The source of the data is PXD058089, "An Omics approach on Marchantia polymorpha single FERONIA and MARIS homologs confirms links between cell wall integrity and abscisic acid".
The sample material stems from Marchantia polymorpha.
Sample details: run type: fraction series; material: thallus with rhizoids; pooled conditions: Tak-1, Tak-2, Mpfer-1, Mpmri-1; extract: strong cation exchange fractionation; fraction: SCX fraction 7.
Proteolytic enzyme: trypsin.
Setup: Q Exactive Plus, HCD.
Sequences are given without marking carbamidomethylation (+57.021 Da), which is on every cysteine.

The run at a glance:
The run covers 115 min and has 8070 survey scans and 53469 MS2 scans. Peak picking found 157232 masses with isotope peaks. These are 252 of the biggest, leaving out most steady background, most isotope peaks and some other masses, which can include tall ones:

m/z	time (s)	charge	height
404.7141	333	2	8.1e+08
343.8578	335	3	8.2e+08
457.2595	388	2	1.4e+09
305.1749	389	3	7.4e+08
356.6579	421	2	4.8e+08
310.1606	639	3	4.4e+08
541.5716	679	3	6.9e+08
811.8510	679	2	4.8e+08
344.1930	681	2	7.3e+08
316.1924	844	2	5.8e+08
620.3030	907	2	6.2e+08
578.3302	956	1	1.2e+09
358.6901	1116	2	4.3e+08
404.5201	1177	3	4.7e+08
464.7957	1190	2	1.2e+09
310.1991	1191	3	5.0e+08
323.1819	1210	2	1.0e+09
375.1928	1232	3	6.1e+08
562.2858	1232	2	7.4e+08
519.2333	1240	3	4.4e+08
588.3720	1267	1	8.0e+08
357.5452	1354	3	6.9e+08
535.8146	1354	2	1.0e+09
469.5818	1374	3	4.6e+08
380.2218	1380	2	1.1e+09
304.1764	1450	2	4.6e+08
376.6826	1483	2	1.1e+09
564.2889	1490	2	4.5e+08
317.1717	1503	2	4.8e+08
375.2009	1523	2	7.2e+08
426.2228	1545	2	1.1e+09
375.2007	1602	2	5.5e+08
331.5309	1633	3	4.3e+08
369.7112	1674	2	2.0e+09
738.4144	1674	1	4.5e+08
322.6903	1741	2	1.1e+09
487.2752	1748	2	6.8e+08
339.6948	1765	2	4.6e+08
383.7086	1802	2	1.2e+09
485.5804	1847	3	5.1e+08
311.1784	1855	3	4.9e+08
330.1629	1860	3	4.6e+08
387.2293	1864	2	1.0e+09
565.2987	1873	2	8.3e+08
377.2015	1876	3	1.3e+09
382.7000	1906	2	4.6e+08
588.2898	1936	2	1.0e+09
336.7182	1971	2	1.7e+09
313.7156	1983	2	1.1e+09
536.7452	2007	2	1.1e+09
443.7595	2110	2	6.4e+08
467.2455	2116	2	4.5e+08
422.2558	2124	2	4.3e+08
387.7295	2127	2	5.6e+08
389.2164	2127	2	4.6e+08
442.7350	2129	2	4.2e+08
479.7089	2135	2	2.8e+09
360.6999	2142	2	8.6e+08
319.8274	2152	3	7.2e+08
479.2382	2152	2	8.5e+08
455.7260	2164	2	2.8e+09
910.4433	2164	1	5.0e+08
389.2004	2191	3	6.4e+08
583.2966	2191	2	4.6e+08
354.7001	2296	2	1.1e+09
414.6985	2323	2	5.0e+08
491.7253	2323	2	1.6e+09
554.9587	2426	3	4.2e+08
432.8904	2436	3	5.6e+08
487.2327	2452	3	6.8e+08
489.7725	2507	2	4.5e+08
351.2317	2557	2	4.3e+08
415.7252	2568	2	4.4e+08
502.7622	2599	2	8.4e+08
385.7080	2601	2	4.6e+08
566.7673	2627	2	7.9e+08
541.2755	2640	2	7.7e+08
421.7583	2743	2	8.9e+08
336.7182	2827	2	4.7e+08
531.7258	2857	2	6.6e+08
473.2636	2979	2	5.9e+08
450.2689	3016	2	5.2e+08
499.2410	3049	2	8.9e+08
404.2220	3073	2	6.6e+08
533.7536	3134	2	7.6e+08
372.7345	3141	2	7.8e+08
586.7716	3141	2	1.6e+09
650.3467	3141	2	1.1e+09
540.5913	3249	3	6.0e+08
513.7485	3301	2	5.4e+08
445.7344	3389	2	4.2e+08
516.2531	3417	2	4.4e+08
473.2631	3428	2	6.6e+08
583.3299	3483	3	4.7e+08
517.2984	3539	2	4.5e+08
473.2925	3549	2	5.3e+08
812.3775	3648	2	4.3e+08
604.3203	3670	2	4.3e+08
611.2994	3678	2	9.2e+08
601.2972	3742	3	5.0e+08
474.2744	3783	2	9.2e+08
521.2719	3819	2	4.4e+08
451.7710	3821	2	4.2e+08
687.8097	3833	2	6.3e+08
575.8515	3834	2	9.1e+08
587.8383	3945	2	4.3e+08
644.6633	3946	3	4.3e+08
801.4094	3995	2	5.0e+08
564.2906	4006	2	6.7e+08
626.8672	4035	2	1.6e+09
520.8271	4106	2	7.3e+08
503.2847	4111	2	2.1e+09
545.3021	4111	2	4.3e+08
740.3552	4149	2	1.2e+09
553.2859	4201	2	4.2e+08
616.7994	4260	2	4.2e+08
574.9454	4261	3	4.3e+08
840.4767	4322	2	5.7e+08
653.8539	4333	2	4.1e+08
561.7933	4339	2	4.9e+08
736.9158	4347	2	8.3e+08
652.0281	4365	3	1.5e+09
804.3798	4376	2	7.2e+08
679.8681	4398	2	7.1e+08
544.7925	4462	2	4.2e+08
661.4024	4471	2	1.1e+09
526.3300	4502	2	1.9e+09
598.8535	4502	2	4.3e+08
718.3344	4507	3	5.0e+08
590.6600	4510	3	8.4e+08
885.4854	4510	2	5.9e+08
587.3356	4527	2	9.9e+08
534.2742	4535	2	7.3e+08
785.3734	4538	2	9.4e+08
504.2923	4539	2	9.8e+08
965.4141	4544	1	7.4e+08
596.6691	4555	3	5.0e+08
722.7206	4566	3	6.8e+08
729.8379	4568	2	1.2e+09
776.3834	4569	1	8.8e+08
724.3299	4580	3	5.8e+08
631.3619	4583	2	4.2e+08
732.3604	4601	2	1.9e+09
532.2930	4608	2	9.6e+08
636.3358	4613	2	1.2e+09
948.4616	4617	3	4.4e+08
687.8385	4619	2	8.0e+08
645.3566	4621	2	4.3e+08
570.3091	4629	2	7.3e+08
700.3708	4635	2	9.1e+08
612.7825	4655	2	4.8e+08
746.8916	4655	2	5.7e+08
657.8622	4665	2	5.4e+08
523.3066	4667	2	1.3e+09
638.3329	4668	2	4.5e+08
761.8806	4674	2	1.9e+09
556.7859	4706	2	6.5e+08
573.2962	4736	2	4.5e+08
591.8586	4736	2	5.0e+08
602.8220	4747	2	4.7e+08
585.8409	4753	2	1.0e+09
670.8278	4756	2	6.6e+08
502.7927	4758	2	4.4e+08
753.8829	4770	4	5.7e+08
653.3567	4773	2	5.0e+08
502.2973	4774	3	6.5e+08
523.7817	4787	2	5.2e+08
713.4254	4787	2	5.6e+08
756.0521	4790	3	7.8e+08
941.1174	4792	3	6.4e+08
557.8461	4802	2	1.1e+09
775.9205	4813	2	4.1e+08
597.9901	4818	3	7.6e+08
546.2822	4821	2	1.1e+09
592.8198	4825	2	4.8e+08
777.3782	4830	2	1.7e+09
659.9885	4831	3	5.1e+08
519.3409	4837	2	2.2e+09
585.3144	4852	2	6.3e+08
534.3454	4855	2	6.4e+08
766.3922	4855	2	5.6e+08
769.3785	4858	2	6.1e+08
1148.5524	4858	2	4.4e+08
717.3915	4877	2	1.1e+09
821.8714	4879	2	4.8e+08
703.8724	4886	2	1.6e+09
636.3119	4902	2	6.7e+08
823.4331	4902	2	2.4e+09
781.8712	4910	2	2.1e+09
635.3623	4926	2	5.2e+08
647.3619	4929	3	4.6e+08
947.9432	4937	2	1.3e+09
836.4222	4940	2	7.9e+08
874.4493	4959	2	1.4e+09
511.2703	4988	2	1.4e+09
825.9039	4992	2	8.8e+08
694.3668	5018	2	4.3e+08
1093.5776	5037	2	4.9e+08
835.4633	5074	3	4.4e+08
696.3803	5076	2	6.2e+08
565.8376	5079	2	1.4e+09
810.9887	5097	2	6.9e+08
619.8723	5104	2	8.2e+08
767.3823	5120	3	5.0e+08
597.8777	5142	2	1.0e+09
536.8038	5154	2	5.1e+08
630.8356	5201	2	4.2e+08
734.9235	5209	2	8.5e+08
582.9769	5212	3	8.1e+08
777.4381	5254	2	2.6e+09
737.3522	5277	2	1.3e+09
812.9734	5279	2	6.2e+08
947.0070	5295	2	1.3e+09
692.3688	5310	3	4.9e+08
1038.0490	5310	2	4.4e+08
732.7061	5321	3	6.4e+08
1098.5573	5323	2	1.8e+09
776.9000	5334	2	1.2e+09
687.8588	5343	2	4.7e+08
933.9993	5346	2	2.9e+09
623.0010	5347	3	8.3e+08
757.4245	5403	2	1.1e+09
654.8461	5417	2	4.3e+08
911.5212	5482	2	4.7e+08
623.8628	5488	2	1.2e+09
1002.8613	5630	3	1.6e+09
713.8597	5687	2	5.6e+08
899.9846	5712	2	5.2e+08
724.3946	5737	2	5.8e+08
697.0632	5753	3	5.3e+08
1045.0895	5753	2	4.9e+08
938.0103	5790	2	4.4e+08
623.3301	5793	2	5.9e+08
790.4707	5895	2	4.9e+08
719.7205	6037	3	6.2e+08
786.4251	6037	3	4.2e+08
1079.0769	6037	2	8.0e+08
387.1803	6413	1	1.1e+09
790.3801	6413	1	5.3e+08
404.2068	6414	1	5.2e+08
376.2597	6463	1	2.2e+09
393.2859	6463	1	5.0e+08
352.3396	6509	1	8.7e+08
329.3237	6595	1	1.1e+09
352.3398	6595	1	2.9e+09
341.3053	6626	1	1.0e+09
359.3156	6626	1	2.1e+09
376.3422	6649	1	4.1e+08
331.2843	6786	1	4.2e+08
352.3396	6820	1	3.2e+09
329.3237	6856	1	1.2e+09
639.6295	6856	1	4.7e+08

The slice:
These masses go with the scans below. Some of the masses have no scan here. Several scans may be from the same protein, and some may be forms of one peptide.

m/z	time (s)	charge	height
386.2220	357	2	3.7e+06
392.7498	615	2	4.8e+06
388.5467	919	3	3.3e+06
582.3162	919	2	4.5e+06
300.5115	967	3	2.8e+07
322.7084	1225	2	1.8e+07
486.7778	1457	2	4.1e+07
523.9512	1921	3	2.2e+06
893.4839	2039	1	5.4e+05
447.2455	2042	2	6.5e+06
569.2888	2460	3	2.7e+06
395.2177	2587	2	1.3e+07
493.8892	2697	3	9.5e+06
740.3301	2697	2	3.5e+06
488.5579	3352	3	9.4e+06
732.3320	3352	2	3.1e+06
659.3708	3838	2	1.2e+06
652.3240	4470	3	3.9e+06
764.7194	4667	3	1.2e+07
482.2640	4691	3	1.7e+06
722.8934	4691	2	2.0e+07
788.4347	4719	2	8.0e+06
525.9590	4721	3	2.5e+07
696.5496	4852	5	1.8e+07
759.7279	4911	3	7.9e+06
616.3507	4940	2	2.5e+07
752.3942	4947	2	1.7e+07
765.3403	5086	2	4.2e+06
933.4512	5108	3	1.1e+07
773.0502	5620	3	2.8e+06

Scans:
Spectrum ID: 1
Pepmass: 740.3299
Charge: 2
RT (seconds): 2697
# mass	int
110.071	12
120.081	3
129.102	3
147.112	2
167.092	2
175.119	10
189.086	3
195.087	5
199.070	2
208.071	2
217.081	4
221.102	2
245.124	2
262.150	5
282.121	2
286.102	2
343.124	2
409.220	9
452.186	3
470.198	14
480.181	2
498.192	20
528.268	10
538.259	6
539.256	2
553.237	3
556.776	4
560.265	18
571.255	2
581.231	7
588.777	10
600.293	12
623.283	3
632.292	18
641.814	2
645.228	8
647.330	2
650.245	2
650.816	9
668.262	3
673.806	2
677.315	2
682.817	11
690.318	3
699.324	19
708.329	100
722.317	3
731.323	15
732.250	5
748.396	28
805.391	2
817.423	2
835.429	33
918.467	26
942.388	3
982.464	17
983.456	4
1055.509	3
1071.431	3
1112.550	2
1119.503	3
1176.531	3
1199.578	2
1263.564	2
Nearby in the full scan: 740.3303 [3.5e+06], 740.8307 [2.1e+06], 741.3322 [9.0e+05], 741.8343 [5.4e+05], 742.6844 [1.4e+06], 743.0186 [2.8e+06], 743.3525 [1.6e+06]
Matched peaks:
175.119 → y1
262.150 → y2
409.220 → y3
538.259 → y4
748.396 → y6
835.429 → y7
982.464 → y8
560.265 → y9 2+
1176.531 → y10
588.777 → y10 2+
1263.564 → y11
632.292 → y11 2+
682.817 → y12 2+
217.081 → b2
498.192 → b5
645.228 → b6
732.250 → b7
942.388 → b9
1071.431 → b10
245.124 → y2-NH3
817.423 → y7-H2O
918.467 → y8-CH4SO
528.268 → y9-CH4SO 2+
1112.550 → y10-CH4SO
556.776 → y10-CH4SO 2+
1199.578 → y11-CH4SO
600.293 → y11-CH4SO 2+
623.283 → y11-H2O 2+
650.816 → y12-CH4SO 2+
673.806 → y12-H2O 2+
199.070 → b2-H2O
286.102 → b3-H2O
343.124 → b4-H2O
480.181 → b5-H2O
581.231 → b6-CH4SO
668.262 → b7-CH4SO
189.086 → a2
470.198 → a5
708.329 → p-CH4SO 2+
731.323 → p-H2O 2+
167.092 → internal GH-CO
195.087 → internal GH
110.071 → immonium H
120.081 → immonium F
Peptide call: DTSGHM(+15.99)SPIEFSR (0.99)
Protein: Enoyl reductase (ER) domain-containing protein (AXG93_4877s1060, A0A176WC89)

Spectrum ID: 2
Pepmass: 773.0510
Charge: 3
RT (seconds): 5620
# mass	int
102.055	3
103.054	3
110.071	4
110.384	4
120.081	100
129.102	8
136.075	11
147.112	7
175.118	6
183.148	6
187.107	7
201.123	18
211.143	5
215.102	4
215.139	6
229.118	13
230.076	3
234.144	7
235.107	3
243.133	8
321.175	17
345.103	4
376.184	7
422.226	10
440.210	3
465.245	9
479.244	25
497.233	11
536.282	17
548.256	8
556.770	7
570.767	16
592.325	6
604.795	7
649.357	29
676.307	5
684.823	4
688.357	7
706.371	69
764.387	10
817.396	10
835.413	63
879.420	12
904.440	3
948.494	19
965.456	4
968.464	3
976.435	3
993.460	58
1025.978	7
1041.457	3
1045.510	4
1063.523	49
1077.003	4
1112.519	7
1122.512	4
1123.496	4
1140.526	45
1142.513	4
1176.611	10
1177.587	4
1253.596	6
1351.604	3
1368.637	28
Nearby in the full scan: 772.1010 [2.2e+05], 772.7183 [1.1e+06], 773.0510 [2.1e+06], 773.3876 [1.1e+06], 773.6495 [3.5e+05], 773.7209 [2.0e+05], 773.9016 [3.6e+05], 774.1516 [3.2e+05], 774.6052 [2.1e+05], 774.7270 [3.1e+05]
Matched peaks:
147.112 → y1
234.144 → y2
321.175 → y3
422.226 → y4
479.244 → y5
592.325 → y6
706.371 → y8
835.413 → y9
948.494 → y10
1063.523 → y11
1176.611 → y12
215.102 → b2
465.245 → b4
536.282 → b5
764.387 → b7
879.420 → b8
440.210 → b8 2+
993.460 → b9
497.233 → b9 2+
1140.526 → b10
570.767 → b10 2+
1368.637 → b12
684.823 → b12 2+
129.102 → y1-H2O
688.357 → y8-H2O
817.396 → y9-H2O
1045.510 → y11-H2O
976.435 → b9-NH3
1122.512 → b10-H2O
1123.496 → b10-NH3
1351.604 → b12-NH3
676.307 → b12-NH3 2+
1077.003 → b21-NH3 2+
187.107 → a2
201.123 → internal ID-CO
215.139 → internal IE-CO
229.118 → internal ID
230.076 → internal DN
243.133 → internal IE
345.103 → internal DDN
376.184 → internal FLD
102.055 → immonium E
110.071 → immonium H
120.081 → immonium F
Peptide call: DVLHAIDDNFLDIEGGLGTSSK picked at isotope +1 (0.99)
Protein: L-threonate dehydrogenase (AXG93_4888s1040, A0A176VKK1)

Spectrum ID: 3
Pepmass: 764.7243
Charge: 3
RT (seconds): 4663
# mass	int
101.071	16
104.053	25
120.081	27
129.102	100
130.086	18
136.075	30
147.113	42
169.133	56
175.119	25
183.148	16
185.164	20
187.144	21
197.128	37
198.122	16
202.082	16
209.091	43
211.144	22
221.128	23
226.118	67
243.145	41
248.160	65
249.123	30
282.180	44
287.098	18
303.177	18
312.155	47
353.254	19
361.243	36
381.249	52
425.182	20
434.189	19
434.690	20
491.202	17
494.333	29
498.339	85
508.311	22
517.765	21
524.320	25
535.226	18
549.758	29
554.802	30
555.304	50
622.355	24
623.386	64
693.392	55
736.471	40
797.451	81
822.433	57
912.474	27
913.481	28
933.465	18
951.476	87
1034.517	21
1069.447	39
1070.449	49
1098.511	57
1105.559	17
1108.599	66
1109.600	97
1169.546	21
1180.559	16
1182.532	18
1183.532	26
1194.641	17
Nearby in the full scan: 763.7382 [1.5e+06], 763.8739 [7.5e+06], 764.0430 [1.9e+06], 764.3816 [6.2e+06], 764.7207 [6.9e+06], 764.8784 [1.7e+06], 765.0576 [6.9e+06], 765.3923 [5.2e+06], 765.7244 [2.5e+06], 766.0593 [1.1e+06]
Matched peaks:
147.113 → y1
248.160 → y2
361.243 → y3
508.311 → y4
622.355 → y5
693.392 → y6
822.433 → y7
951.476 → y8
1098.511 → y9
549.758 → y9 2+
1169.546 → y10
243.145 → b2
524.320 → b5
623.386 → b6
736.471 → b7
1194.641 → b13
129.102 → y1-H2O
130.086 → y1-NH3
933.465 → y8-H2O
1034.517 → y9-CH4SO
226.118 → b2-NH3
282.180 → internal PLA
287.098 → internal GGGD
381.249 → internal PLAV
494.333 → internal PLAVI
104.053 → immonium M
120.081 → immonium F
Peptide call: NKPLAVIGGGDTAM(+15.99)EEANFLTK (0.99)
Protein: Thioredoxin reductase (Mp_7g14450, A0AAF6BZJ2)

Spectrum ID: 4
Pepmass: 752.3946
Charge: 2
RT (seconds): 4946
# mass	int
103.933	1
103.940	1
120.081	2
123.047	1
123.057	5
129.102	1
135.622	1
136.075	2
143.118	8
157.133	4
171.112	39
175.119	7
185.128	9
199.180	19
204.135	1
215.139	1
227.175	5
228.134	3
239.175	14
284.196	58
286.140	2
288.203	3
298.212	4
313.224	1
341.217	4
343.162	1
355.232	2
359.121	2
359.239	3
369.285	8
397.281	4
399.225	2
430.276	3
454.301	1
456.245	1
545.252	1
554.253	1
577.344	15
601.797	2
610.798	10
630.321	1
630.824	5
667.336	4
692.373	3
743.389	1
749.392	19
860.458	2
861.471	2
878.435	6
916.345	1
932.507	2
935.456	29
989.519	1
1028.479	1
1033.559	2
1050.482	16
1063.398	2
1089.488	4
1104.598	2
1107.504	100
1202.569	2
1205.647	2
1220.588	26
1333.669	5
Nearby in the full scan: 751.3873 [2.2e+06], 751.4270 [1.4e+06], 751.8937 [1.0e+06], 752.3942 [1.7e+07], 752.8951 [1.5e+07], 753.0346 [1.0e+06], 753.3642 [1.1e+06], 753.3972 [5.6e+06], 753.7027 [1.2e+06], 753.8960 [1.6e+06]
Matched peaks:
175.119 → y1
288.203 → y2
359.239 → y3
430.276 → y4
577.344 → y5
692.373 → y6
749.392 → y7
878.435 → y8
935.456 → y9
1050.482 → y10
1107.504 → y11
554.253 → y11 2+
1220.588 → y12
610.798 → y12 2+
1333.669 → y13
667.336 → y13 2+
171.112 → b2
284.196 → b3
397.281 → b4
454.301 → b5
1089.488 → y11-H2O
545.252 → y11-H2O 2+
1202.569 → y12-H2O
601.797 → y12-H2O 2+
143.118 → a2
369.285 → a4
743.389 → p-H2O 2+
157.133 → internal AL-CO
185.128 → internal AL
199.180 → internal LI-CO
227.175 → internal LI
286.140 → internal IGD
298.212 → internal ALI
343.162 → internal IGDG
355.232 → internal ALIG
359.121 → internal GDGE
399.225 → internal LIGD
120.081 → immonium F
Peptide call: VALIGDGEGDFAALR (0.99)
Protein: L-threonate dehydrogenase (AXG93_4888s1040, A0A176VKK1)

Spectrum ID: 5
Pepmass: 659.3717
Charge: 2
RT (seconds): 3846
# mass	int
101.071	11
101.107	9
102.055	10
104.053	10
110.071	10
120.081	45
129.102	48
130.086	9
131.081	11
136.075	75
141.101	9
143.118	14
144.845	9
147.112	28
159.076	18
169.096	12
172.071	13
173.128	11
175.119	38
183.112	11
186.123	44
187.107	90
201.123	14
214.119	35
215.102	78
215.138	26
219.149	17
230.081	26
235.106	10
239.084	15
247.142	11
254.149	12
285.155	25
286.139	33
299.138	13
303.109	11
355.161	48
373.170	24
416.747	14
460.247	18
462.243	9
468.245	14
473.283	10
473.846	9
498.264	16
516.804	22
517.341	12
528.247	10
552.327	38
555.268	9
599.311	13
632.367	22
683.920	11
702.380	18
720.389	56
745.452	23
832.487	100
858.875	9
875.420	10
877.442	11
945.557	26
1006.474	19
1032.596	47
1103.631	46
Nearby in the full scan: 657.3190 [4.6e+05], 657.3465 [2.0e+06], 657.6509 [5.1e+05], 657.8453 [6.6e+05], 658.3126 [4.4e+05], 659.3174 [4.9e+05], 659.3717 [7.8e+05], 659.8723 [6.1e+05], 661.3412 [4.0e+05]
Matched peaks:
147.112 → y1
517.341 → y4
632.367 → y5
745.452 → y6
832.487 → y7
416.747 → y7 2+
945.557 → y8
473.283 → y8 2+
1032.596 → y9
516.804 → y9 2+
1103.631 → y10
552.327 → y10 2+
215.102 → b2
286.139 → b3
373.170 → b4
129.102 → y1-H2O
130.086 → y1-NH3
355.161 → b4-H2O
468.245 → b5-H2O
555.268 → b6-H2O
187.107 → a2
131.081 → internal AS-CO
159.076 → internal AS
173.128 → internal SI-CO
183.112 → internal SI-H2O
201.123 → internal SI
215.138 → internal TI
101.107 → immonium K
Peptide call: DVASISIDTIRK (0.99)
Protein: L-threonate dehydrogenase (AXG93_4888s1040, A0A176VKK1)

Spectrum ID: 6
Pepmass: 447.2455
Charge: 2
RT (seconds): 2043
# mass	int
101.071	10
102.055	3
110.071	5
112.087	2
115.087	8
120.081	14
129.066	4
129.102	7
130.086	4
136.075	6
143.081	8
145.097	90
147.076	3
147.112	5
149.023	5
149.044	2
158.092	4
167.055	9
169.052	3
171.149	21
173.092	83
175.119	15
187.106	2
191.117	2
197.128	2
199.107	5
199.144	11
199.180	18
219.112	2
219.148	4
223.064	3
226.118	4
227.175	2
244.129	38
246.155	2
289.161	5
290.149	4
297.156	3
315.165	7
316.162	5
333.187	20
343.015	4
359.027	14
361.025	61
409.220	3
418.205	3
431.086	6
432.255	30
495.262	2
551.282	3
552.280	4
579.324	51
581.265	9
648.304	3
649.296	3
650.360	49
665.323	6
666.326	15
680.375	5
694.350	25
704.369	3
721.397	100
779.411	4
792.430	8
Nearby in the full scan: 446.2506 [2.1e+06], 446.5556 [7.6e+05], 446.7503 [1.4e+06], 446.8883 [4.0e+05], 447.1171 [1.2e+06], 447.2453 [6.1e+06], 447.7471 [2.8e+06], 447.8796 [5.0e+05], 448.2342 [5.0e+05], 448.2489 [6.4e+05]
Matched peaks:
175.119 → y1
246.155 → y2
333.187 → y3
432.255 → y4
579.324 → y5
650.360 → y6
721.397 → y7
792.430 → y8
173.092 → b2
244.129 → b3
315.165 → b4
158.092 → y1-NH3
316.162 → y3-NH3
704.369 → y7-NH3
226.118 → b3-H2O
297.156 → b4-H2O
145.097 → a2
115.087 → internal AA-CO
143.081 → internal AA
187.106 → internal VS
191.117 → internal AF-CO
219.112 → internal AF
290.149 → internal AAF
112.087 → immonium R-NH3
120.081 → immonium F
Peptide call: TAAAFVSAR (0.99)
Protein: L-threonate dehydrogenase (AXG93_4888s1040, A0A176VKK1)

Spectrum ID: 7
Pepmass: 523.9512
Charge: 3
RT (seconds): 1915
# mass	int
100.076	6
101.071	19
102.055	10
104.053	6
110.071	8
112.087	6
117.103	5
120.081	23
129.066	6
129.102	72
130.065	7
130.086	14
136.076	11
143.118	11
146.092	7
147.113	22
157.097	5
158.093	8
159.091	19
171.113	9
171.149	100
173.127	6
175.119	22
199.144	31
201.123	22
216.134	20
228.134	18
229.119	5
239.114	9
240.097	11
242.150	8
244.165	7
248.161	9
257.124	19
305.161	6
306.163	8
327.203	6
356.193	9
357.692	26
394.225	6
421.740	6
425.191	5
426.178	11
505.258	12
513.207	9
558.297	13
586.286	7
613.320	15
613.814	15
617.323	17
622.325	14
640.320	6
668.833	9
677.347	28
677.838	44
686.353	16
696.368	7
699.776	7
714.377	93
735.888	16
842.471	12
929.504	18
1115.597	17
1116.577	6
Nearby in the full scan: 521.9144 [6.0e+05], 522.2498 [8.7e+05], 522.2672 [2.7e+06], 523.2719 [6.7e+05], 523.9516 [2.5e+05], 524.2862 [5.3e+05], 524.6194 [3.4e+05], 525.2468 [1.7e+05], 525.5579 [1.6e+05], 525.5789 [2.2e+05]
Matched peaks:
147.113 → y1
248.161 → y2
617.323 → y6
714.377 → y7
357.692 → y7 2+
842.471 → y8
421.740 → y8 2+
929.504 → y9
558.297 → y10 2+
622.325 → y11 2+
686.353 → y12 2+
735.888 → y13 2+
199.144 → b2
327.203 → b3
129.102 → y1-H2O
130.086 → y1-NH3
696.368 → y7-H2O
613.320 → y11-H2O 2+
613.814 → y11-NH3 2+
677.347 → y12-H2O 2+
677.838 → y12-NH3 2+
171.149 → a2
216.134 → internal SK
228.134 → internal VQ
257.124 → internal QQ
356.193 → internal VQQ
101.071 → immonium Q
159.091 → immonium W
Peptide call: VVQQWSKPPSNATK (0.99)
Protein: L-threonate dehydrogenase (AXG93_4888s1040, A0A176VKK1)

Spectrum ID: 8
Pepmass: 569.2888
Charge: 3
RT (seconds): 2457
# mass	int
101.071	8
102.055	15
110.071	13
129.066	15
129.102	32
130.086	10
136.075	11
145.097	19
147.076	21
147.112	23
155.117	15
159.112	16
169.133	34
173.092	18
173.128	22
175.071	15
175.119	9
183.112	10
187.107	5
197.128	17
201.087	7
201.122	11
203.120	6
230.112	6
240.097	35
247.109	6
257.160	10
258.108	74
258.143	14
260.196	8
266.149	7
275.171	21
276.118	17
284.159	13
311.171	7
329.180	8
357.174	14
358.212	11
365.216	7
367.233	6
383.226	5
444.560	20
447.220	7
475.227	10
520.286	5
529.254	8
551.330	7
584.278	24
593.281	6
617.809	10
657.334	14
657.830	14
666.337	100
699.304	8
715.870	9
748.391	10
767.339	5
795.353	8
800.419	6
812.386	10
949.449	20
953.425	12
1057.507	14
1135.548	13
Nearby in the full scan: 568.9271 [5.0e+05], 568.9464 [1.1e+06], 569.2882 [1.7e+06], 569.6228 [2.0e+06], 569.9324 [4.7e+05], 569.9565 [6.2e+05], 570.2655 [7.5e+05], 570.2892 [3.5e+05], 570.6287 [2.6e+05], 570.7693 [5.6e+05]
Matched peaks:
147.112 → y1
275.171 → y2
447.220 → y4
584.278 → y5
699.304 → y6
812.386 → y7
949.449 → y8
475.227 → y8 2+
1135.548 → y10
617.809 → y11 2+
666.337 → y12 2+
715.870 → y13 2+
175.071 → b2
276.118 → b3
129.102 → y1-H2O
130.086 → y1-NH3
257.160 → y2-H2O
258.143 → y2-NH3
657.334 → y12-H2O 2+
657.830 → y12-NH3 2+
258.108 → b3-H2O
357.174 → b4-H2O
147.076 → a2
159.112 → internal VS-CO
169.133 → internal VP-CO
173.128 → internal TV-CO
183.112 → internal TV-H2O
187.107 → internal VS
197.128 → internal VP
201.122 → internal TV
266.149 → internal PVS-H2O
284.159 → internal PVS
383.226 → internal VPVS
520.286 → internal PVSVH
101.071 → immonium Q
110.071 → immonium H
Peptide call: SSTVPVSVHLDHGDQK (0.99)
Protein: L-threonate dehydrogenase (AXG93_4888s1040, A0A176VKK1)

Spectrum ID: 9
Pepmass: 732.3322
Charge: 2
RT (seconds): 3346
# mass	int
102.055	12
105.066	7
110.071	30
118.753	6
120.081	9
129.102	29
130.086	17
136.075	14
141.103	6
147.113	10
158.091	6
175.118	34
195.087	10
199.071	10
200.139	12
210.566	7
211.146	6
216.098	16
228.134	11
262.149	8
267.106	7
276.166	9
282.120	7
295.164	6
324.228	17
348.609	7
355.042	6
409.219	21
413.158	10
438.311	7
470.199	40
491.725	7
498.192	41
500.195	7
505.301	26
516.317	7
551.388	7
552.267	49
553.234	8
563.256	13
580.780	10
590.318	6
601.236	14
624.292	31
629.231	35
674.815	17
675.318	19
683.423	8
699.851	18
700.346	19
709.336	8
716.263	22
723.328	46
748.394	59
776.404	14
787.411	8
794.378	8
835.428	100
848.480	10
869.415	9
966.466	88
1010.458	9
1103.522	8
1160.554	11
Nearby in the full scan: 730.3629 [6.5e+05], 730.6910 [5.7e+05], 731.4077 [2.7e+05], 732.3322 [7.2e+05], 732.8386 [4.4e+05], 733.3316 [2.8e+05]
Compared with scan 1, the neutral mass is about 16.00 Da lighter. Shared peaks include scan 1's b5, y1, y2, y3, y6 and y7. Moved by the same mass, divided by the ion's charge: scan 1's b6 to 629.231, b7 to 716.263, y8 to 966.466, y9 2+ to 552.267, y10 to 1160.554.
Matched peaks:
175.118 → y1
262.149 → y2
409.219 → y3
748.394 → y6
835.428 → y7
966.466 → y8
1103.522 → y9
552.267 → y9 2+
1160.554 → y10
580.780 → y10 2+
624.292 → y11 2+
674.815 → y12 2+
498.192 → b5
629.231 → b6
716.263 → b7
158.091 → y1-NH3
199.071 → b2-H2O
470.199 → a5
601.236 → a6
723.328 → p-H2O 2+
195.087 → internal GH
282.120 → internal SGH
413.158 → internal SGHM
102.055 → immonium E
110.071 → immonium H
120.081 → immonium F
675.318 → y12 2+ iso1
Peptide call: DTSGHMSPIEFSR (0.99)
Protein: Enoyl reductase (ER) domain-containing protein (AXG93_4877s1060, A0A176WC89)

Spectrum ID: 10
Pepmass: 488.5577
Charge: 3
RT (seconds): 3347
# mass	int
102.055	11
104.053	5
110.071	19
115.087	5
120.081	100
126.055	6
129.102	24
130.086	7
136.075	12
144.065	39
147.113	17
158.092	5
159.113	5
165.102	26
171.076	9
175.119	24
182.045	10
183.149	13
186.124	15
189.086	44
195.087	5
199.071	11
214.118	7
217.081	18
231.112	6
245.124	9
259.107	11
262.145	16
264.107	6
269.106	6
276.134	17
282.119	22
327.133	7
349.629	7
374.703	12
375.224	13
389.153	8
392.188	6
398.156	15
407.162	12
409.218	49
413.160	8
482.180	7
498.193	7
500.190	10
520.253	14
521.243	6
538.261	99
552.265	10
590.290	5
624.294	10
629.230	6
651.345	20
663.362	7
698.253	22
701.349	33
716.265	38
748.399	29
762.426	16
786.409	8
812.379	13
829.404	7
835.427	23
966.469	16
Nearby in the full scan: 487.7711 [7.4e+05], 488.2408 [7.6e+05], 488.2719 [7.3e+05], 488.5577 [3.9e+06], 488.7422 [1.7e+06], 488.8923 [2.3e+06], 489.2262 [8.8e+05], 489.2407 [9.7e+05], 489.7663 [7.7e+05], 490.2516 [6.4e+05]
The same neutral mass as scan 9, in a different charge state and at about the same time. The peaks in common include that scan's b7, y1, y3, y6, y7, y8, y9 2+ and y11 2+.
Matched peaks:
175.119 → y1
409.218 → y3
538.261 → y4
651.345 → y5
748.399 → y6
374.703 → y6 2+
835.427 → y7
966.469 → y8
552.265 → y9 2+
624.294 → y11 2+
217.081 → b2
498.193 → b5
629.230 → b6
716.265 → b7
407.162 → b8 2+
158.092 → y1-NH3
245.124 → y2-NH3
392.188 → y3-NH3
520.253 → y4-H2O
199.071 → b2-H2O
698.253 → b7-H2O
349.629 → b7-H2O 2+
398.156 → b8-H2O 2+
189.086 → a2
195.087 → internal GH
264.107 → internal SGH-H2O
269.106 → internal HM
282.119 → internal SGH
413.160 → internal SGHM
102.055 → immonium E
104.053 → immonium M
110.071 → immonium H
120.081 → immonium F
Peptide call: DTSGHMSPIEFSR (0.99)
Protein: Enoyl reductase (ER) domain-containing protein (AXG93_4877s1060, A0A176WC89)

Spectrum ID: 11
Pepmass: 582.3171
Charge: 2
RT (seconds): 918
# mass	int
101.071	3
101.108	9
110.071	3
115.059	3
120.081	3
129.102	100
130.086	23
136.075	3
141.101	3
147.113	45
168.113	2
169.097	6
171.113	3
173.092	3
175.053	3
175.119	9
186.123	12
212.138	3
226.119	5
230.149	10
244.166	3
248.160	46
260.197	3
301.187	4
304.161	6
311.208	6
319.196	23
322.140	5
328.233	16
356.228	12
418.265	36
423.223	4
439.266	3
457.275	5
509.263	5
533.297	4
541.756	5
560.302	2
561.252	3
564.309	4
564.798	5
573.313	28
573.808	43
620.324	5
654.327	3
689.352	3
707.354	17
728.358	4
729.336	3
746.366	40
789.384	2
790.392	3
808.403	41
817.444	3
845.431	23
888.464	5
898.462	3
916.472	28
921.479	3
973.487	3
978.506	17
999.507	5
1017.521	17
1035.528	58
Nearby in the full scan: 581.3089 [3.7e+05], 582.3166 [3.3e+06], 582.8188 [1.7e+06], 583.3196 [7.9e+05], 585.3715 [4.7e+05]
Matched peaks:
147.113 → y1
248.160 → y2
319.196 → y3
418.265 → y4
620.324 → y6
707.354 → y7
808.403 → y8
921.479 → y9
978.506 → y10
1035.528 → y11
186.123 → b2
356.228 → b4
457.275 → b5
746.366 → b8
845.431 → b9
423.223 → b9 2+
916.472 → b10
1017.521 → b11
509.263 → b11 2+
129.102 → y1-H2O
130.086 → y1-NH3
230.149 → y2-H2O
301.187 → y3-H2O
790.392 → y8-H2O
168.113 → b2-H2O
169.097 → b2-NH3
226.119 → b3-NH3
439.266 → b5-H2O
728.358 → b8-H2O
729.336 → b8-NH3
898.462 → b10-H2O
999.507 → b11-H2O
101.108 → a1
328.233 → a4
817.444 → a9
573.313 → p-H2O 2+
573.808 → p-NH3 2+
171.113 → internal GI
173.092 → internal AT
Peptide call: KGGITSSDVATK (0.99)
Protein: L-threonate dehydrogenase (AXG93_4888s1040, A0A176VKK1)

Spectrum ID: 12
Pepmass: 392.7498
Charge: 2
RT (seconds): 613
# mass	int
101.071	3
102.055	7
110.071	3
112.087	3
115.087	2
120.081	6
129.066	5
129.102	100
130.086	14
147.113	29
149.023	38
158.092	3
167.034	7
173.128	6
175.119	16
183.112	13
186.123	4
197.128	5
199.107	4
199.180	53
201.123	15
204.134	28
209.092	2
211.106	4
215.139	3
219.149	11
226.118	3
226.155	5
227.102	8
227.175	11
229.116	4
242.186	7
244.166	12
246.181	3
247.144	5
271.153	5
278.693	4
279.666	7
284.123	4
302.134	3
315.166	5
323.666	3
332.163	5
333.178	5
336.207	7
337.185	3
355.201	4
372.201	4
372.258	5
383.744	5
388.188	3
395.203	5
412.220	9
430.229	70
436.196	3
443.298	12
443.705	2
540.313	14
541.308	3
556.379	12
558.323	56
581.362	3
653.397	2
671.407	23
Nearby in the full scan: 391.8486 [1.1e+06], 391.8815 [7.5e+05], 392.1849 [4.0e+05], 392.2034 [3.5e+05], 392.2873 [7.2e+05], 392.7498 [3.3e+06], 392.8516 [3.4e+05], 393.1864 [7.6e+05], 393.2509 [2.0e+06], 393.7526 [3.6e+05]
Matched peaks:
147.113 → y1
204.134 → y2
333.178 → y3
430.229 → y4
558.323 → y5
279.666 → y5 2+
671.407 → y6
336.207 → y6 2+
227.175 → b2
581.362 → b5
129.102 → y1-H2O
130.086 → y1-NH3
186.123 → y2-H2O
315.166 → y3-H2O
412.220 → y4-H2O
540.313 → y5-H2O
271.153 → y5-NH3 2+
653.397 → y6-H2O
199.180 → a2
383.744 → p-H2O 2+
199.107 → internal PE-CO
209.092 → internal PE-H2O
226.155 → internal KP
227.102 → internal PE
242.186 → internal LK
284.123 → internal PEG
102.055 → immonium E
Peptide call: LLKPEGK (0.99)
Protein: CS domain-containing protein (AXG93_2515s1150, A0A176W571)

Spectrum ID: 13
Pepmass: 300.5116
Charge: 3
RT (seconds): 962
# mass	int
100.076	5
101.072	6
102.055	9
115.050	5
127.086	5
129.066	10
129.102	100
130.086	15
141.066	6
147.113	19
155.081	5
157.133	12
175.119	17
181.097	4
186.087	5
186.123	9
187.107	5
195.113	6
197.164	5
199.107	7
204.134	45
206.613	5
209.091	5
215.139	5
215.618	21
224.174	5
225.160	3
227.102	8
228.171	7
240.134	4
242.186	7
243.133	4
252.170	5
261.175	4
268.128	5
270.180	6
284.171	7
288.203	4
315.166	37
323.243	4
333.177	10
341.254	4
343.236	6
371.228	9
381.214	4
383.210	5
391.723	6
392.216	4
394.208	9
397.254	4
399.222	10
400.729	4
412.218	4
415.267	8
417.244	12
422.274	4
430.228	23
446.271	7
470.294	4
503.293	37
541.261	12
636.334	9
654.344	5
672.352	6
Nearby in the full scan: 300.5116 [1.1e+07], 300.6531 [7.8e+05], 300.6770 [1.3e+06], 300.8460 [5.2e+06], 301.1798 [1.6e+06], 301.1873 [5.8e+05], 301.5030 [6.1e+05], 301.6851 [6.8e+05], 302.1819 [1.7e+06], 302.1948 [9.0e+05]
Matched peaks:
147.113 → y1
204.134 → y2
333.177 → y3
430.228 → y4
215.618 → y4 2+
672.352 → y6
400.729 → y7 2+
228.171 → b2
341.254 → b3
470.294 → b4
129.102 → y1-H2O
130.086 → y1-NH3
186.123 → y2-H2O
187.107 → y2-NH3
315.166 → y3-H2O
412.218 → y4-H2O
206.613 → y4-H2O 2+
541.261 → y5-H2O
654.344 → y6-H2O
391.723 → y7-H2O 2+
392.216 → y7-NH3 2+
323.243 → b3-H2O
371.228 → internal KLE
102.055 → immonium E
Peptide call: VKLEPEGK (0.99)
Protein: CS domain-containing protein (AXG93_2515s1150, A0A176W571)

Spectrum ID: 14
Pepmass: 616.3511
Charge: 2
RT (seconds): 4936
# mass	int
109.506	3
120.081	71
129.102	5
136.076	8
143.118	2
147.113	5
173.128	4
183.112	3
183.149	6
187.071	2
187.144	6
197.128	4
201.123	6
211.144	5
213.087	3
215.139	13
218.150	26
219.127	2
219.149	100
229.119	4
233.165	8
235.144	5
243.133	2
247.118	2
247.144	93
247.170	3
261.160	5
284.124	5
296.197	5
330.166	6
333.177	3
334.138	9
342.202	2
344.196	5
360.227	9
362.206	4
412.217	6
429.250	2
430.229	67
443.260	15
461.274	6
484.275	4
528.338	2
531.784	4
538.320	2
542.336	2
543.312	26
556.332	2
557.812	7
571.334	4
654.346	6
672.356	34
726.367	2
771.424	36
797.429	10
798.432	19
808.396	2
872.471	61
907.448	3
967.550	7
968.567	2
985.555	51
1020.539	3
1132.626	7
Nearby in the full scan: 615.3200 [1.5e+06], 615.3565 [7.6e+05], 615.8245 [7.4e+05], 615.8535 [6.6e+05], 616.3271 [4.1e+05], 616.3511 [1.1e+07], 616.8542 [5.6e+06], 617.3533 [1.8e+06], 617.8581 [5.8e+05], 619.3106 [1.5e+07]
Matched peaks:
147.113 → y1
218.150 → y2
333.177 → y3
430.229 → y4
543.312 → y5
672.356 → y6
771.424 → y7
872.471 → y8
985.555 → y9
1132.626 → y10
247.144 → b2
360.227 → b3
461.274 → b4
129.102 → y1-H2O
201.123 → y2-NH3
412.217 → y4-H2O
654.346 → y6-H2O
967.550 → y9-H2O
484.275 → y9-H2O 2+
557.812 → y10-H2O 2+
443.260 → b4-H2O
542.336 → b5-H2O
219.149 → a2
183.149 → internal LP-CO
187.071 → internal DA
187.144 → internal LT-CO
197.128 → internal LT-H2O
211.144 → internal LP
213.087 → internal PD
215.139 → internal LT
229.119 → internal VE
233.165 → internal FL-CO
243.133 → internal EL
261.160 → internal FL
284.124 → internal PDA
330.166 → internal TVE
342.202 → internal VEL
344.196 → internal FLT-H2O
362.206 → internal FLT
120.081 → immonium F
Peptide call: VFLTVELPDAK (0.99)
Protein: CS domain-containing protein (AXG93_2515s1150, A0A176W571)

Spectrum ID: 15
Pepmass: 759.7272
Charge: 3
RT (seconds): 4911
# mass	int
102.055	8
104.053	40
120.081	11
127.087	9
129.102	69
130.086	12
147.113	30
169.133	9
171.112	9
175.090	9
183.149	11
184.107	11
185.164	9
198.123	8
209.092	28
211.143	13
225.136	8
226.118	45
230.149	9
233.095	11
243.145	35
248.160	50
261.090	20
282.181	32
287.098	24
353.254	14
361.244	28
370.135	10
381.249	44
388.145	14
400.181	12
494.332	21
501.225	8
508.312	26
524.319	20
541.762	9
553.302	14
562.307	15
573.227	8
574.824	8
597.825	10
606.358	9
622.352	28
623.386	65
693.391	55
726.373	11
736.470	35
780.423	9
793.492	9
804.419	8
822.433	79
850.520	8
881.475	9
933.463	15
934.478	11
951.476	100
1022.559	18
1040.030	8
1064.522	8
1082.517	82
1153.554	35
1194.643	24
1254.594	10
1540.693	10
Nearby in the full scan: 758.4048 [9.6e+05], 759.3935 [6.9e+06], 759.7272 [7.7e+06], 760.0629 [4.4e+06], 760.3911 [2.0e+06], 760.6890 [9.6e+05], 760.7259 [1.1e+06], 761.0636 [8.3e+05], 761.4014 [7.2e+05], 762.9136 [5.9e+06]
Matched peaks:
147.113 → y1
248.160 → y2
361.244 → y3
508.312 → y4
622.352 → y5
693.391 → y6
822.433 → y7
951.476 → y8
1082.517 → y9
541.762 → y9 2+
1153.554 → y10
1254.594 → y11
1540.693 → y15
243.145 → b2
524.319 → b5
623.386 → b6
736.470 → b7
793.492 → b8
850.520 → b9
1022.559 → b11
562.307 → b12 2+
1194.643 → b13
597.825 → b13 2+
129.102 → y1-H2O
130.086 → y1-NH3
230.149 → y2-H2O
804.419 → y7-H2O
933.463 → y8-H2O
225.136 → b2-H2O
226.118 → b2-NH3
606.358 → b6-NH3
553.302 → b12-H2O 2+
171.112 → internal AV
183.149 → internal PL-CO
211.143 → internal PL
233.095 → internal ME-CO
261.090 → internal ME
282.181 → internal PLA
287.098 → internal GGGD
381.249 → internal PLAV
494.332 → internal PLAVI
102.055 → immonium E
104.053 → immonium M
120.081 → immonium F
Peptide call: NKPLAVIGGGDTAMEEANFLTK picked at isotope +1 (0.99)
Protein: Thioredoxin reductase (Mp_7g14450, A0AAF6BZJ2)

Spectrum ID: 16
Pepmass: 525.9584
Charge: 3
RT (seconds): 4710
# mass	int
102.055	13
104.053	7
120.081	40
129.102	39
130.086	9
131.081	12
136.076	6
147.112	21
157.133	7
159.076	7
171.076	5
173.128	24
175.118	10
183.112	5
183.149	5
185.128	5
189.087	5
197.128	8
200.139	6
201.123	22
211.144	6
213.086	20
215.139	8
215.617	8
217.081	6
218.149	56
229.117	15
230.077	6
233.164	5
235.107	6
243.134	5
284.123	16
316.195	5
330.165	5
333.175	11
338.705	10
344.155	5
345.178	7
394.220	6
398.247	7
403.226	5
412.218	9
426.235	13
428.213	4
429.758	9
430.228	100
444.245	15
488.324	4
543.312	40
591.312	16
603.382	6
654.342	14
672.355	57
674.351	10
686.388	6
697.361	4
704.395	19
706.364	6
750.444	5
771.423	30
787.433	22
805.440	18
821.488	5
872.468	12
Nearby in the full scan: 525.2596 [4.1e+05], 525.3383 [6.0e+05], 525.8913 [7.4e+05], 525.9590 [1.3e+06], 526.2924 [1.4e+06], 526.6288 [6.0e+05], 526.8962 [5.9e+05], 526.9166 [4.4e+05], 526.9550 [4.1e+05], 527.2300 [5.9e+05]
Relative to scan 14, the neutral mass is about 344.17 Da heavier. The peaks in common include scan 14's y1, y2, y3, y4, y5, y6, y7 and y8. Shifted by that mass: that scan's b2 to 591.312 (b5 here), b3 to 704.395 (b6 here), b4 to 805.440 (b7 here).
Matched peaks:
147.112 → y1
218.149 → y2
333.175 → y3
430.228 → y4
215.617 → y4 2+
543.312 → y5
672.355 → y6
771.423 → y7
872.468 → y8
217.081 → b2
345.178 → b3
444.245 → b4
591.312 → b5
704.395 → b6
805.440 → b7
403.226 → b7 2+
129.102 → y1-H2O
130.086 → y1-NH3
200.139 → y2-H2O
201.123 → y2-NH3
412.218 → y4-H2O
654.342 → y6-H2O
426.235 → b4-H2O
686.388 → b6-H2O
787.433 → b7-H2O
394.220 → b7-H2O 2+
189.087 → a2
183.149 → internal LP-CO
197.128 → internal LT-H2O
211.144 → internal LP
213.086 → internal PD
215.139 → internal LT
229.117 → internal VE
243.134 → internal EL
284.123 → internal PDA
330.165 → internal TVE
488.324 → internal KVFL
102.055 → immonium E
120.081 → immonium F
Peptide call: TDKVFLTVELPDAK (0.99)
Protein: CS domain-containing protein (AXG93_2515s1150, A0A176W571)

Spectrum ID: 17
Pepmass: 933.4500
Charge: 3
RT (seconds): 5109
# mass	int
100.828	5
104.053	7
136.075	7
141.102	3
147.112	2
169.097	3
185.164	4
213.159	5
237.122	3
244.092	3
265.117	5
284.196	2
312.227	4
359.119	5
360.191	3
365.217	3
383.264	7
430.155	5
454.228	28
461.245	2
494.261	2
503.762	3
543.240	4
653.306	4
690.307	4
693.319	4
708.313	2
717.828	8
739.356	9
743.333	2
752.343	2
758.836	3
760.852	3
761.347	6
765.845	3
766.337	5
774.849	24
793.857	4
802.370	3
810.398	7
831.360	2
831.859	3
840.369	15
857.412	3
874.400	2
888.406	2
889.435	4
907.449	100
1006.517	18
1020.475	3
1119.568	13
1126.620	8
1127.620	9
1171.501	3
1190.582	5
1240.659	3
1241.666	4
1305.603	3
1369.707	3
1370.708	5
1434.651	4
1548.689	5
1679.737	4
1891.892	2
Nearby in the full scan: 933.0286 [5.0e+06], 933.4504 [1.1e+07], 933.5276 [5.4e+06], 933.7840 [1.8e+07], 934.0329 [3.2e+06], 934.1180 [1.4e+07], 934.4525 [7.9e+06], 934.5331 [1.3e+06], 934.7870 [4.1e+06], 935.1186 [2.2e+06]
Matched peaks:
147.112 → y1
365.217 → y3
494.261 → y4
739.356 → y7
810.398 → y8
907.449 → y9
454.228 → y9 2+
1006.517 → y10
503.762 → y10 2+
265.117 → b2
857.412 → b7
1020.475 → b8
1190.582 → b10
1305.603 → b11
653.306 → b11 2+
1434.651 → b12
717.828 → b12 2+
1548.689 → b13
774.849 → b13 2+
1679.737 → b14
840.369 → b14 2+
1891.892 → b16
889.435 → y9-H2O
360.191 → b3-H2O
765.845 → b13-H2O 2+
766.337 → b13-NH3 2+
831.360 → b14-H2O 2+
831.859 → b14-NH3 2+
888.406 → b15-NH3 2+
237.122 → a2
141.102 → internal PA-CO
169.097 → internal PA
185.164 → internal LV-CO
213.159 → internal LV
244.092 → internal EN
359.119 → internal DEN
430.155 → internal ADEN
543.240 → internal PAGSTE
104.053 → immonium M
136.075 → immonium Y
Peptide call: YTINDIHYVADENMLVPAGSTEFAK (0.99)
Protein: L-threonate dehydrogenase (AXG93_4888s1040, A0A176VKK1)

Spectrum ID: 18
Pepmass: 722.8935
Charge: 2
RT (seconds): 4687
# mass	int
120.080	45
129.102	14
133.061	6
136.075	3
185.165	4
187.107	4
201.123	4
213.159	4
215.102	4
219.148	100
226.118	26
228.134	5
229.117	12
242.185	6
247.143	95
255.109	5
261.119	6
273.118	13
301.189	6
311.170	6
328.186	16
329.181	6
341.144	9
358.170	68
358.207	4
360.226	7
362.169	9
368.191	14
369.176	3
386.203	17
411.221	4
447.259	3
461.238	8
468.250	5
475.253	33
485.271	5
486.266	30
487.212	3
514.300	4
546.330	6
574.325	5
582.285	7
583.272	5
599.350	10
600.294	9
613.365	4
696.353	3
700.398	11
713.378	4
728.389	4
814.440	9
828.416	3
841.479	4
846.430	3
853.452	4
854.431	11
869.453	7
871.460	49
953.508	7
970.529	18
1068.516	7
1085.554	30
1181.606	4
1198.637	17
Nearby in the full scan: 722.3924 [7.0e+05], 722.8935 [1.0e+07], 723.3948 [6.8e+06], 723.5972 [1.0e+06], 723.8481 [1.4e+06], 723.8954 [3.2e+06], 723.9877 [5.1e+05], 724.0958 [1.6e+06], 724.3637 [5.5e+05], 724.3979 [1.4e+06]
Matched peaks:
133.061 → y1
261.119 → y2
358.170 → y3
486.266 → y4
599.350 → y5
700.398 → y6
814.440 → y7
871.460 → y8
970.529 → y9
1085.554 → y10
1198.637 → y11
247.143 → b2
360.226 → b3
475.253 → b4
574.325 → b5
846.430 → b8
341.144 → y3-NH3
853.452 → y8-H2O
854.431 → y8-NH3
953.508 → y9-NH3
1181.606 → y11-NH3
828.416 → b8-H2O
219.148 → a2
447.259 → a4
546.330 → a5
185.165 → internal VI-CO
187.107 → internal DV-CO
201.123 → internal ID-CO
213.159 → internal VI
215.102 → internal DV
226.118 → internal PQ
229.117 → internal ID
242.185 → internal LK
255.109 → internal GNT-H2O
273.118 → internal GNT
311.170 → internal NTL-H2O
328.186 → internal VID
329.181 → internal NTL
386.203 → internal GNTL
120.080 → immonium F
Peptide call: FVIDVGNTLKPQN (0.99)
Protein: Enoyl reductase (ER) domain-containing protein (AXG93_4877s1060, A0A176WC89)

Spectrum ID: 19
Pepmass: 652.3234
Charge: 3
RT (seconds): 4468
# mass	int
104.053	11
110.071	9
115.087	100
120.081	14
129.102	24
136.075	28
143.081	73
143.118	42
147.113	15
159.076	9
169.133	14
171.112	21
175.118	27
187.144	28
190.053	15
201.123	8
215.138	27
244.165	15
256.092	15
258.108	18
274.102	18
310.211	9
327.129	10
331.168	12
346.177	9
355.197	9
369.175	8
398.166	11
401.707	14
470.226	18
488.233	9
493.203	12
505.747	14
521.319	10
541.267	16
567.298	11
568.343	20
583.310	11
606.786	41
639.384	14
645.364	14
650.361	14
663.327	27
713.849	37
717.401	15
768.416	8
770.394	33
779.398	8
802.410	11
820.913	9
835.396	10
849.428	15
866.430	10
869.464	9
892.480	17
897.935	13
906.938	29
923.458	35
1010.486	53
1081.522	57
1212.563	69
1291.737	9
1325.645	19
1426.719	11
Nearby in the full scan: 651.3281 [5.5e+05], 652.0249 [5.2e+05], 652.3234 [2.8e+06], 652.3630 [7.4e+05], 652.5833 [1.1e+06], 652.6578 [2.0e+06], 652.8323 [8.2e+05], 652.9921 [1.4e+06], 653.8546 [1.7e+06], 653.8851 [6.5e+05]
Matched peaks:
175.118 → y1
521.319 → y4
650.361 → y5
779.398 → y6
866.430 → y7
923.458 → y8
1010.486 → y9
505.747 → y9 2+
1081.522 → y10
541.267 → y10 2+
1212.563 → y11
606.786 → y11 2+
1325.645 → y12
663.327 → y12 2+
713.849 → y13 2+
770.394 → y14 2+
820.913 → y15 2+
849.428 → y16 2+
906.938 → y17 2+
143.081 → b2
258.108 → b3
897.935 → y17-H2O 2+
398.166 → b5-H2O
115.087 → a2
159.076 → internal GT
187.144 → internal TL-CO
215.138 → internal TL
256.092 → internal DGT-H2O
274.102 → internal DGT
346.177 → internal TIM
104.053 → immonium M
120.081 → immonium F
Peptide call: AADGTLTIMASGSEEAFKR (0.99)
Protein: L-threonate dehydrogenase (AXG93_4888s1040, A0A176VKK1)

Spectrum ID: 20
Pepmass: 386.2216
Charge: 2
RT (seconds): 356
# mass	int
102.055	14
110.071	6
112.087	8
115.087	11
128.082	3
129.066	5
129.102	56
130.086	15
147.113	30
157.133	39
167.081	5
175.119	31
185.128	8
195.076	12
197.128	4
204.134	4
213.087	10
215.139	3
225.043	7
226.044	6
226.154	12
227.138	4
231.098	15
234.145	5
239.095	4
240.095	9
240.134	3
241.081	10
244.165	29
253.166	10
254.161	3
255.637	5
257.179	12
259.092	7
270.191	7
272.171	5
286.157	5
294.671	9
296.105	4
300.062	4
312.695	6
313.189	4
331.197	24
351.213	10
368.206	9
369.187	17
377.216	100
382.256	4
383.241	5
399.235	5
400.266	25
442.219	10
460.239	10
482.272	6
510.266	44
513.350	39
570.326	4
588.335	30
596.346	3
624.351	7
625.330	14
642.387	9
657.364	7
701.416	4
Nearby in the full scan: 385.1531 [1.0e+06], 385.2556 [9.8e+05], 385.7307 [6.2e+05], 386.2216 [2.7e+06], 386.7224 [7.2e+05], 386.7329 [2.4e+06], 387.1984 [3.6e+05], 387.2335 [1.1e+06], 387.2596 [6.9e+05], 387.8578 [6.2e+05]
Matched peaks:
147.113 → y1
244.165 → y2
331.197 → y3
313.189 → b3
625.330 → b6
129.102 → y1-H2O
130.086 → y1-NH3
226.154 → y2-H2O
227.138 → y2-NH3
510.266 → b5-H2O
377.216 → p-H2O 2+
Peptide call: QIAQSPK (0.85)
Protein: Thioredoxin reductase (Mp_7g14450, A0AAF6BZJ2)

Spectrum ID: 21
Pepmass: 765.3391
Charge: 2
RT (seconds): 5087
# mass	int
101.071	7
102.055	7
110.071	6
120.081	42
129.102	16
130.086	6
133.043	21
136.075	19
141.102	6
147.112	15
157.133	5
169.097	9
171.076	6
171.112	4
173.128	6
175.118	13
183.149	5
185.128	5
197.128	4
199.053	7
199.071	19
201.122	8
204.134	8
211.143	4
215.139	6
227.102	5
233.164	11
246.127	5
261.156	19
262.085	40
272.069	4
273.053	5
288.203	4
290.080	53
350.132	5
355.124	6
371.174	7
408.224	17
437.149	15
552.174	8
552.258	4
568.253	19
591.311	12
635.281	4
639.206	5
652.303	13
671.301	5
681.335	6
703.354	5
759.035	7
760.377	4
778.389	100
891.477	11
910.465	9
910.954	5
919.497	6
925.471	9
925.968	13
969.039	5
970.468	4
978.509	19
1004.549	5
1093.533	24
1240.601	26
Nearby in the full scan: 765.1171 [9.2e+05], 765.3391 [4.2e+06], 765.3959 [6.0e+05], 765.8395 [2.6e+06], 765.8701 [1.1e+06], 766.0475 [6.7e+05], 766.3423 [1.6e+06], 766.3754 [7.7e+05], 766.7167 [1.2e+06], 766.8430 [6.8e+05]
Matched peaks:
147.112 → y1
204.134 → y2
261.156 → y3
408.224 → y4
568.253 → y5
681.335 → y6
778.389 → y7
891.477 → y8
978.509 → y9
1093.533 → y10
1240.601 → y11
290.080 → b2
437.149 → b3
552.174 → b4
639.206 → b5
129.102 → y1-H2O
130.086 → y1-NH3
272.069 → b2-H2O
133.043 → a1
262.085 → a2
173.128 → internal SL-CO
183.149 → internal LP-CO
201.122 → internal SL
211.143 → internal LP
350.132 → internal FDS
371.174 → internal PLC
102.055 → immonium E
120.081 → immonium F
Peptide call: CEFDSLPLCFGGK (0.99)
Protein: Enoyl reductase (ER) domain-containing protein (AXG93_4877s1060, A0A176WC89)

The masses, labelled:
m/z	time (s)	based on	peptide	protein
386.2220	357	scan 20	QIAQSPK	Thioredoxin reductase (A0AAF6BZJ2)
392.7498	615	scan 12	LLKPEGK	CS domain-containing protein (A0A176W571)
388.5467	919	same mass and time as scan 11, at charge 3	KGGITSSDVATK	L-threonate dehydrogenase (A0A176VKK1)
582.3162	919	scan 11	KGGITSSDVATK	L-threonate dehydrogenase (A0A176VKK1)
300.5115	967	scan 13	VKLEPEGK	CS domain-containing protein (A0A176W571)
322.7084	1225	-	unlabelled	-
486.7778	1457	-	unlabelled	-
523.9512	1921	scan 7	VVQQWSKPPSNATK	L-threonate dehydrogenase (A0A176VKK1)
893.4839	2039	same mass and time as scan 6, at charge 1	TAAAFVSAR	L-threonate dehydrogenase (A0A176VKK1)
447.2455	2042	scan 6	TAAAFVSAR	L-threonate dehydrogenase (A0A176VKK1)
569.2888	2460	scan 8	SSTVPVSVHLDHGDQK	L-threonate dehydrogenase (A0A176VKK1)
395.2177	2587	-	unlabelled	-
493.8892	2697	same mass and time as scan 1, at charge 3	DTSGHM(+15.99)SPIEFSR	Enoyl reductase (ER) domain-containing protein (A0A176WC89)
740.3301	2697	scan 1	DTSGHM(+15.99)SPIEFSR	Enoyl reductase (ER) domain-containing protein (A0A176WC89)
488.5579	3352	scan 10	DTSGHMSPIEFSR	Enoyl reductase (ER) domain-containing protein (A0A176WC89)
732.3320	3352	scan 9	DTSGHMSPIEFSR	Enoyl reductase (ER) domain-containing protein (A0A176WC89)
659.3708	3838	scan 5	DVASISIDTIRK	L-threonate dehydrogenase (A0A176VKK1)
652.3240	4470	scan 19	AADGTLTIMASGSEEAFKR	L-threonate dehydrogenase (A0A176VKK1)
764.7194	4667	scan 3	NKPLAVIGGGDTAM(+15.99)EEANFLTK	Thioredoxin reductase (A0AAF6BZJ2)
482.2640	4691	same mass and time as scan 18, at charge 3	FVIDVGNTLKPQN	Enoyl reductase (ER) domain-containing protein (A0A176WC89)
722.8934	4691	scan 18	FVIDVGNTLKPQN	Enoyl reductase (ER) domain-containing protein (A0A176WC89)
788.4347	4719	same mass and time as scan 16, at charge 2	TDKVFLTVELPDAK	CS domain-containing protein (A0A176W571)
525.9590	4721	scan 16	TDKVFLTVELPDAK	CS domain-containing protein (A0A176W571)
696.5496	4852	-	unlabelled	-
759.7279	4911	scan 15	NKPLAVIGGGDTAMEEANFLTK picked at isotope +1	Thioredoxin reductase (A0AAF6BZJ2)
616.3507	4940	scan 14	VFLTVELPDAK	CS domain-containing protein (A0A176W571)
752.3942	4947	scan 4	VALIGDGEGDFAALR	L-threonate dehydrogenase (A0A176VKK1)
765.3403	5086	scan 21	CEFDSLPLCFGGK	Enoyl reductase (ER) domain-containing protein (A0A176WC89)
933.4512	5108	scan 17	YTINDIHYVADENMLVPAGSTEFAK	L-threonate dehydrogenase (A0A176VKK1)
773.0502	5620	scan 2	DVLHAIDDNFLDIEGGLGTSSK picked at isotope +1	L-threonate dehydrogenase (A0A176VKK1)

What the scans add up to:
- Scans 1, 9, 10, 18 and 21: 3 peptides of Enoyl reductase (ER) domain-containing protein (AXG93_4877s1060, A0A176WC89). These scans cover residues 39-51, 304-316 and 369-381 of its 381 residues.
- Scans 2, 4, 5, 6, 7, 8, 11, 17 and 19: 9 peptides of L-threonate dehydrogenase (AXG93_4888s1040, A0A176VKK1). These scans cover residues 61-75, 202-223, 498-516, 821-845, 889-900, 950-958, 1088-1099, 1148-1161 and 1225-1240 of its 1436 residues.
- Scans 3, 15 and 20: 2 peptides of Thioredoxin reductase (Mp_7g14450, A0AAF6BZJ2). These scans cover residues 7-13 and 197-218 of its 372 residues.
- Scans 12, 13, 14 and 16: 4 peptides of CS domain-containing protein (AXG93_2515s1150, A0A176W571). These scans cover residues 14-27, 31-38 and 91-97 of its 254 residues.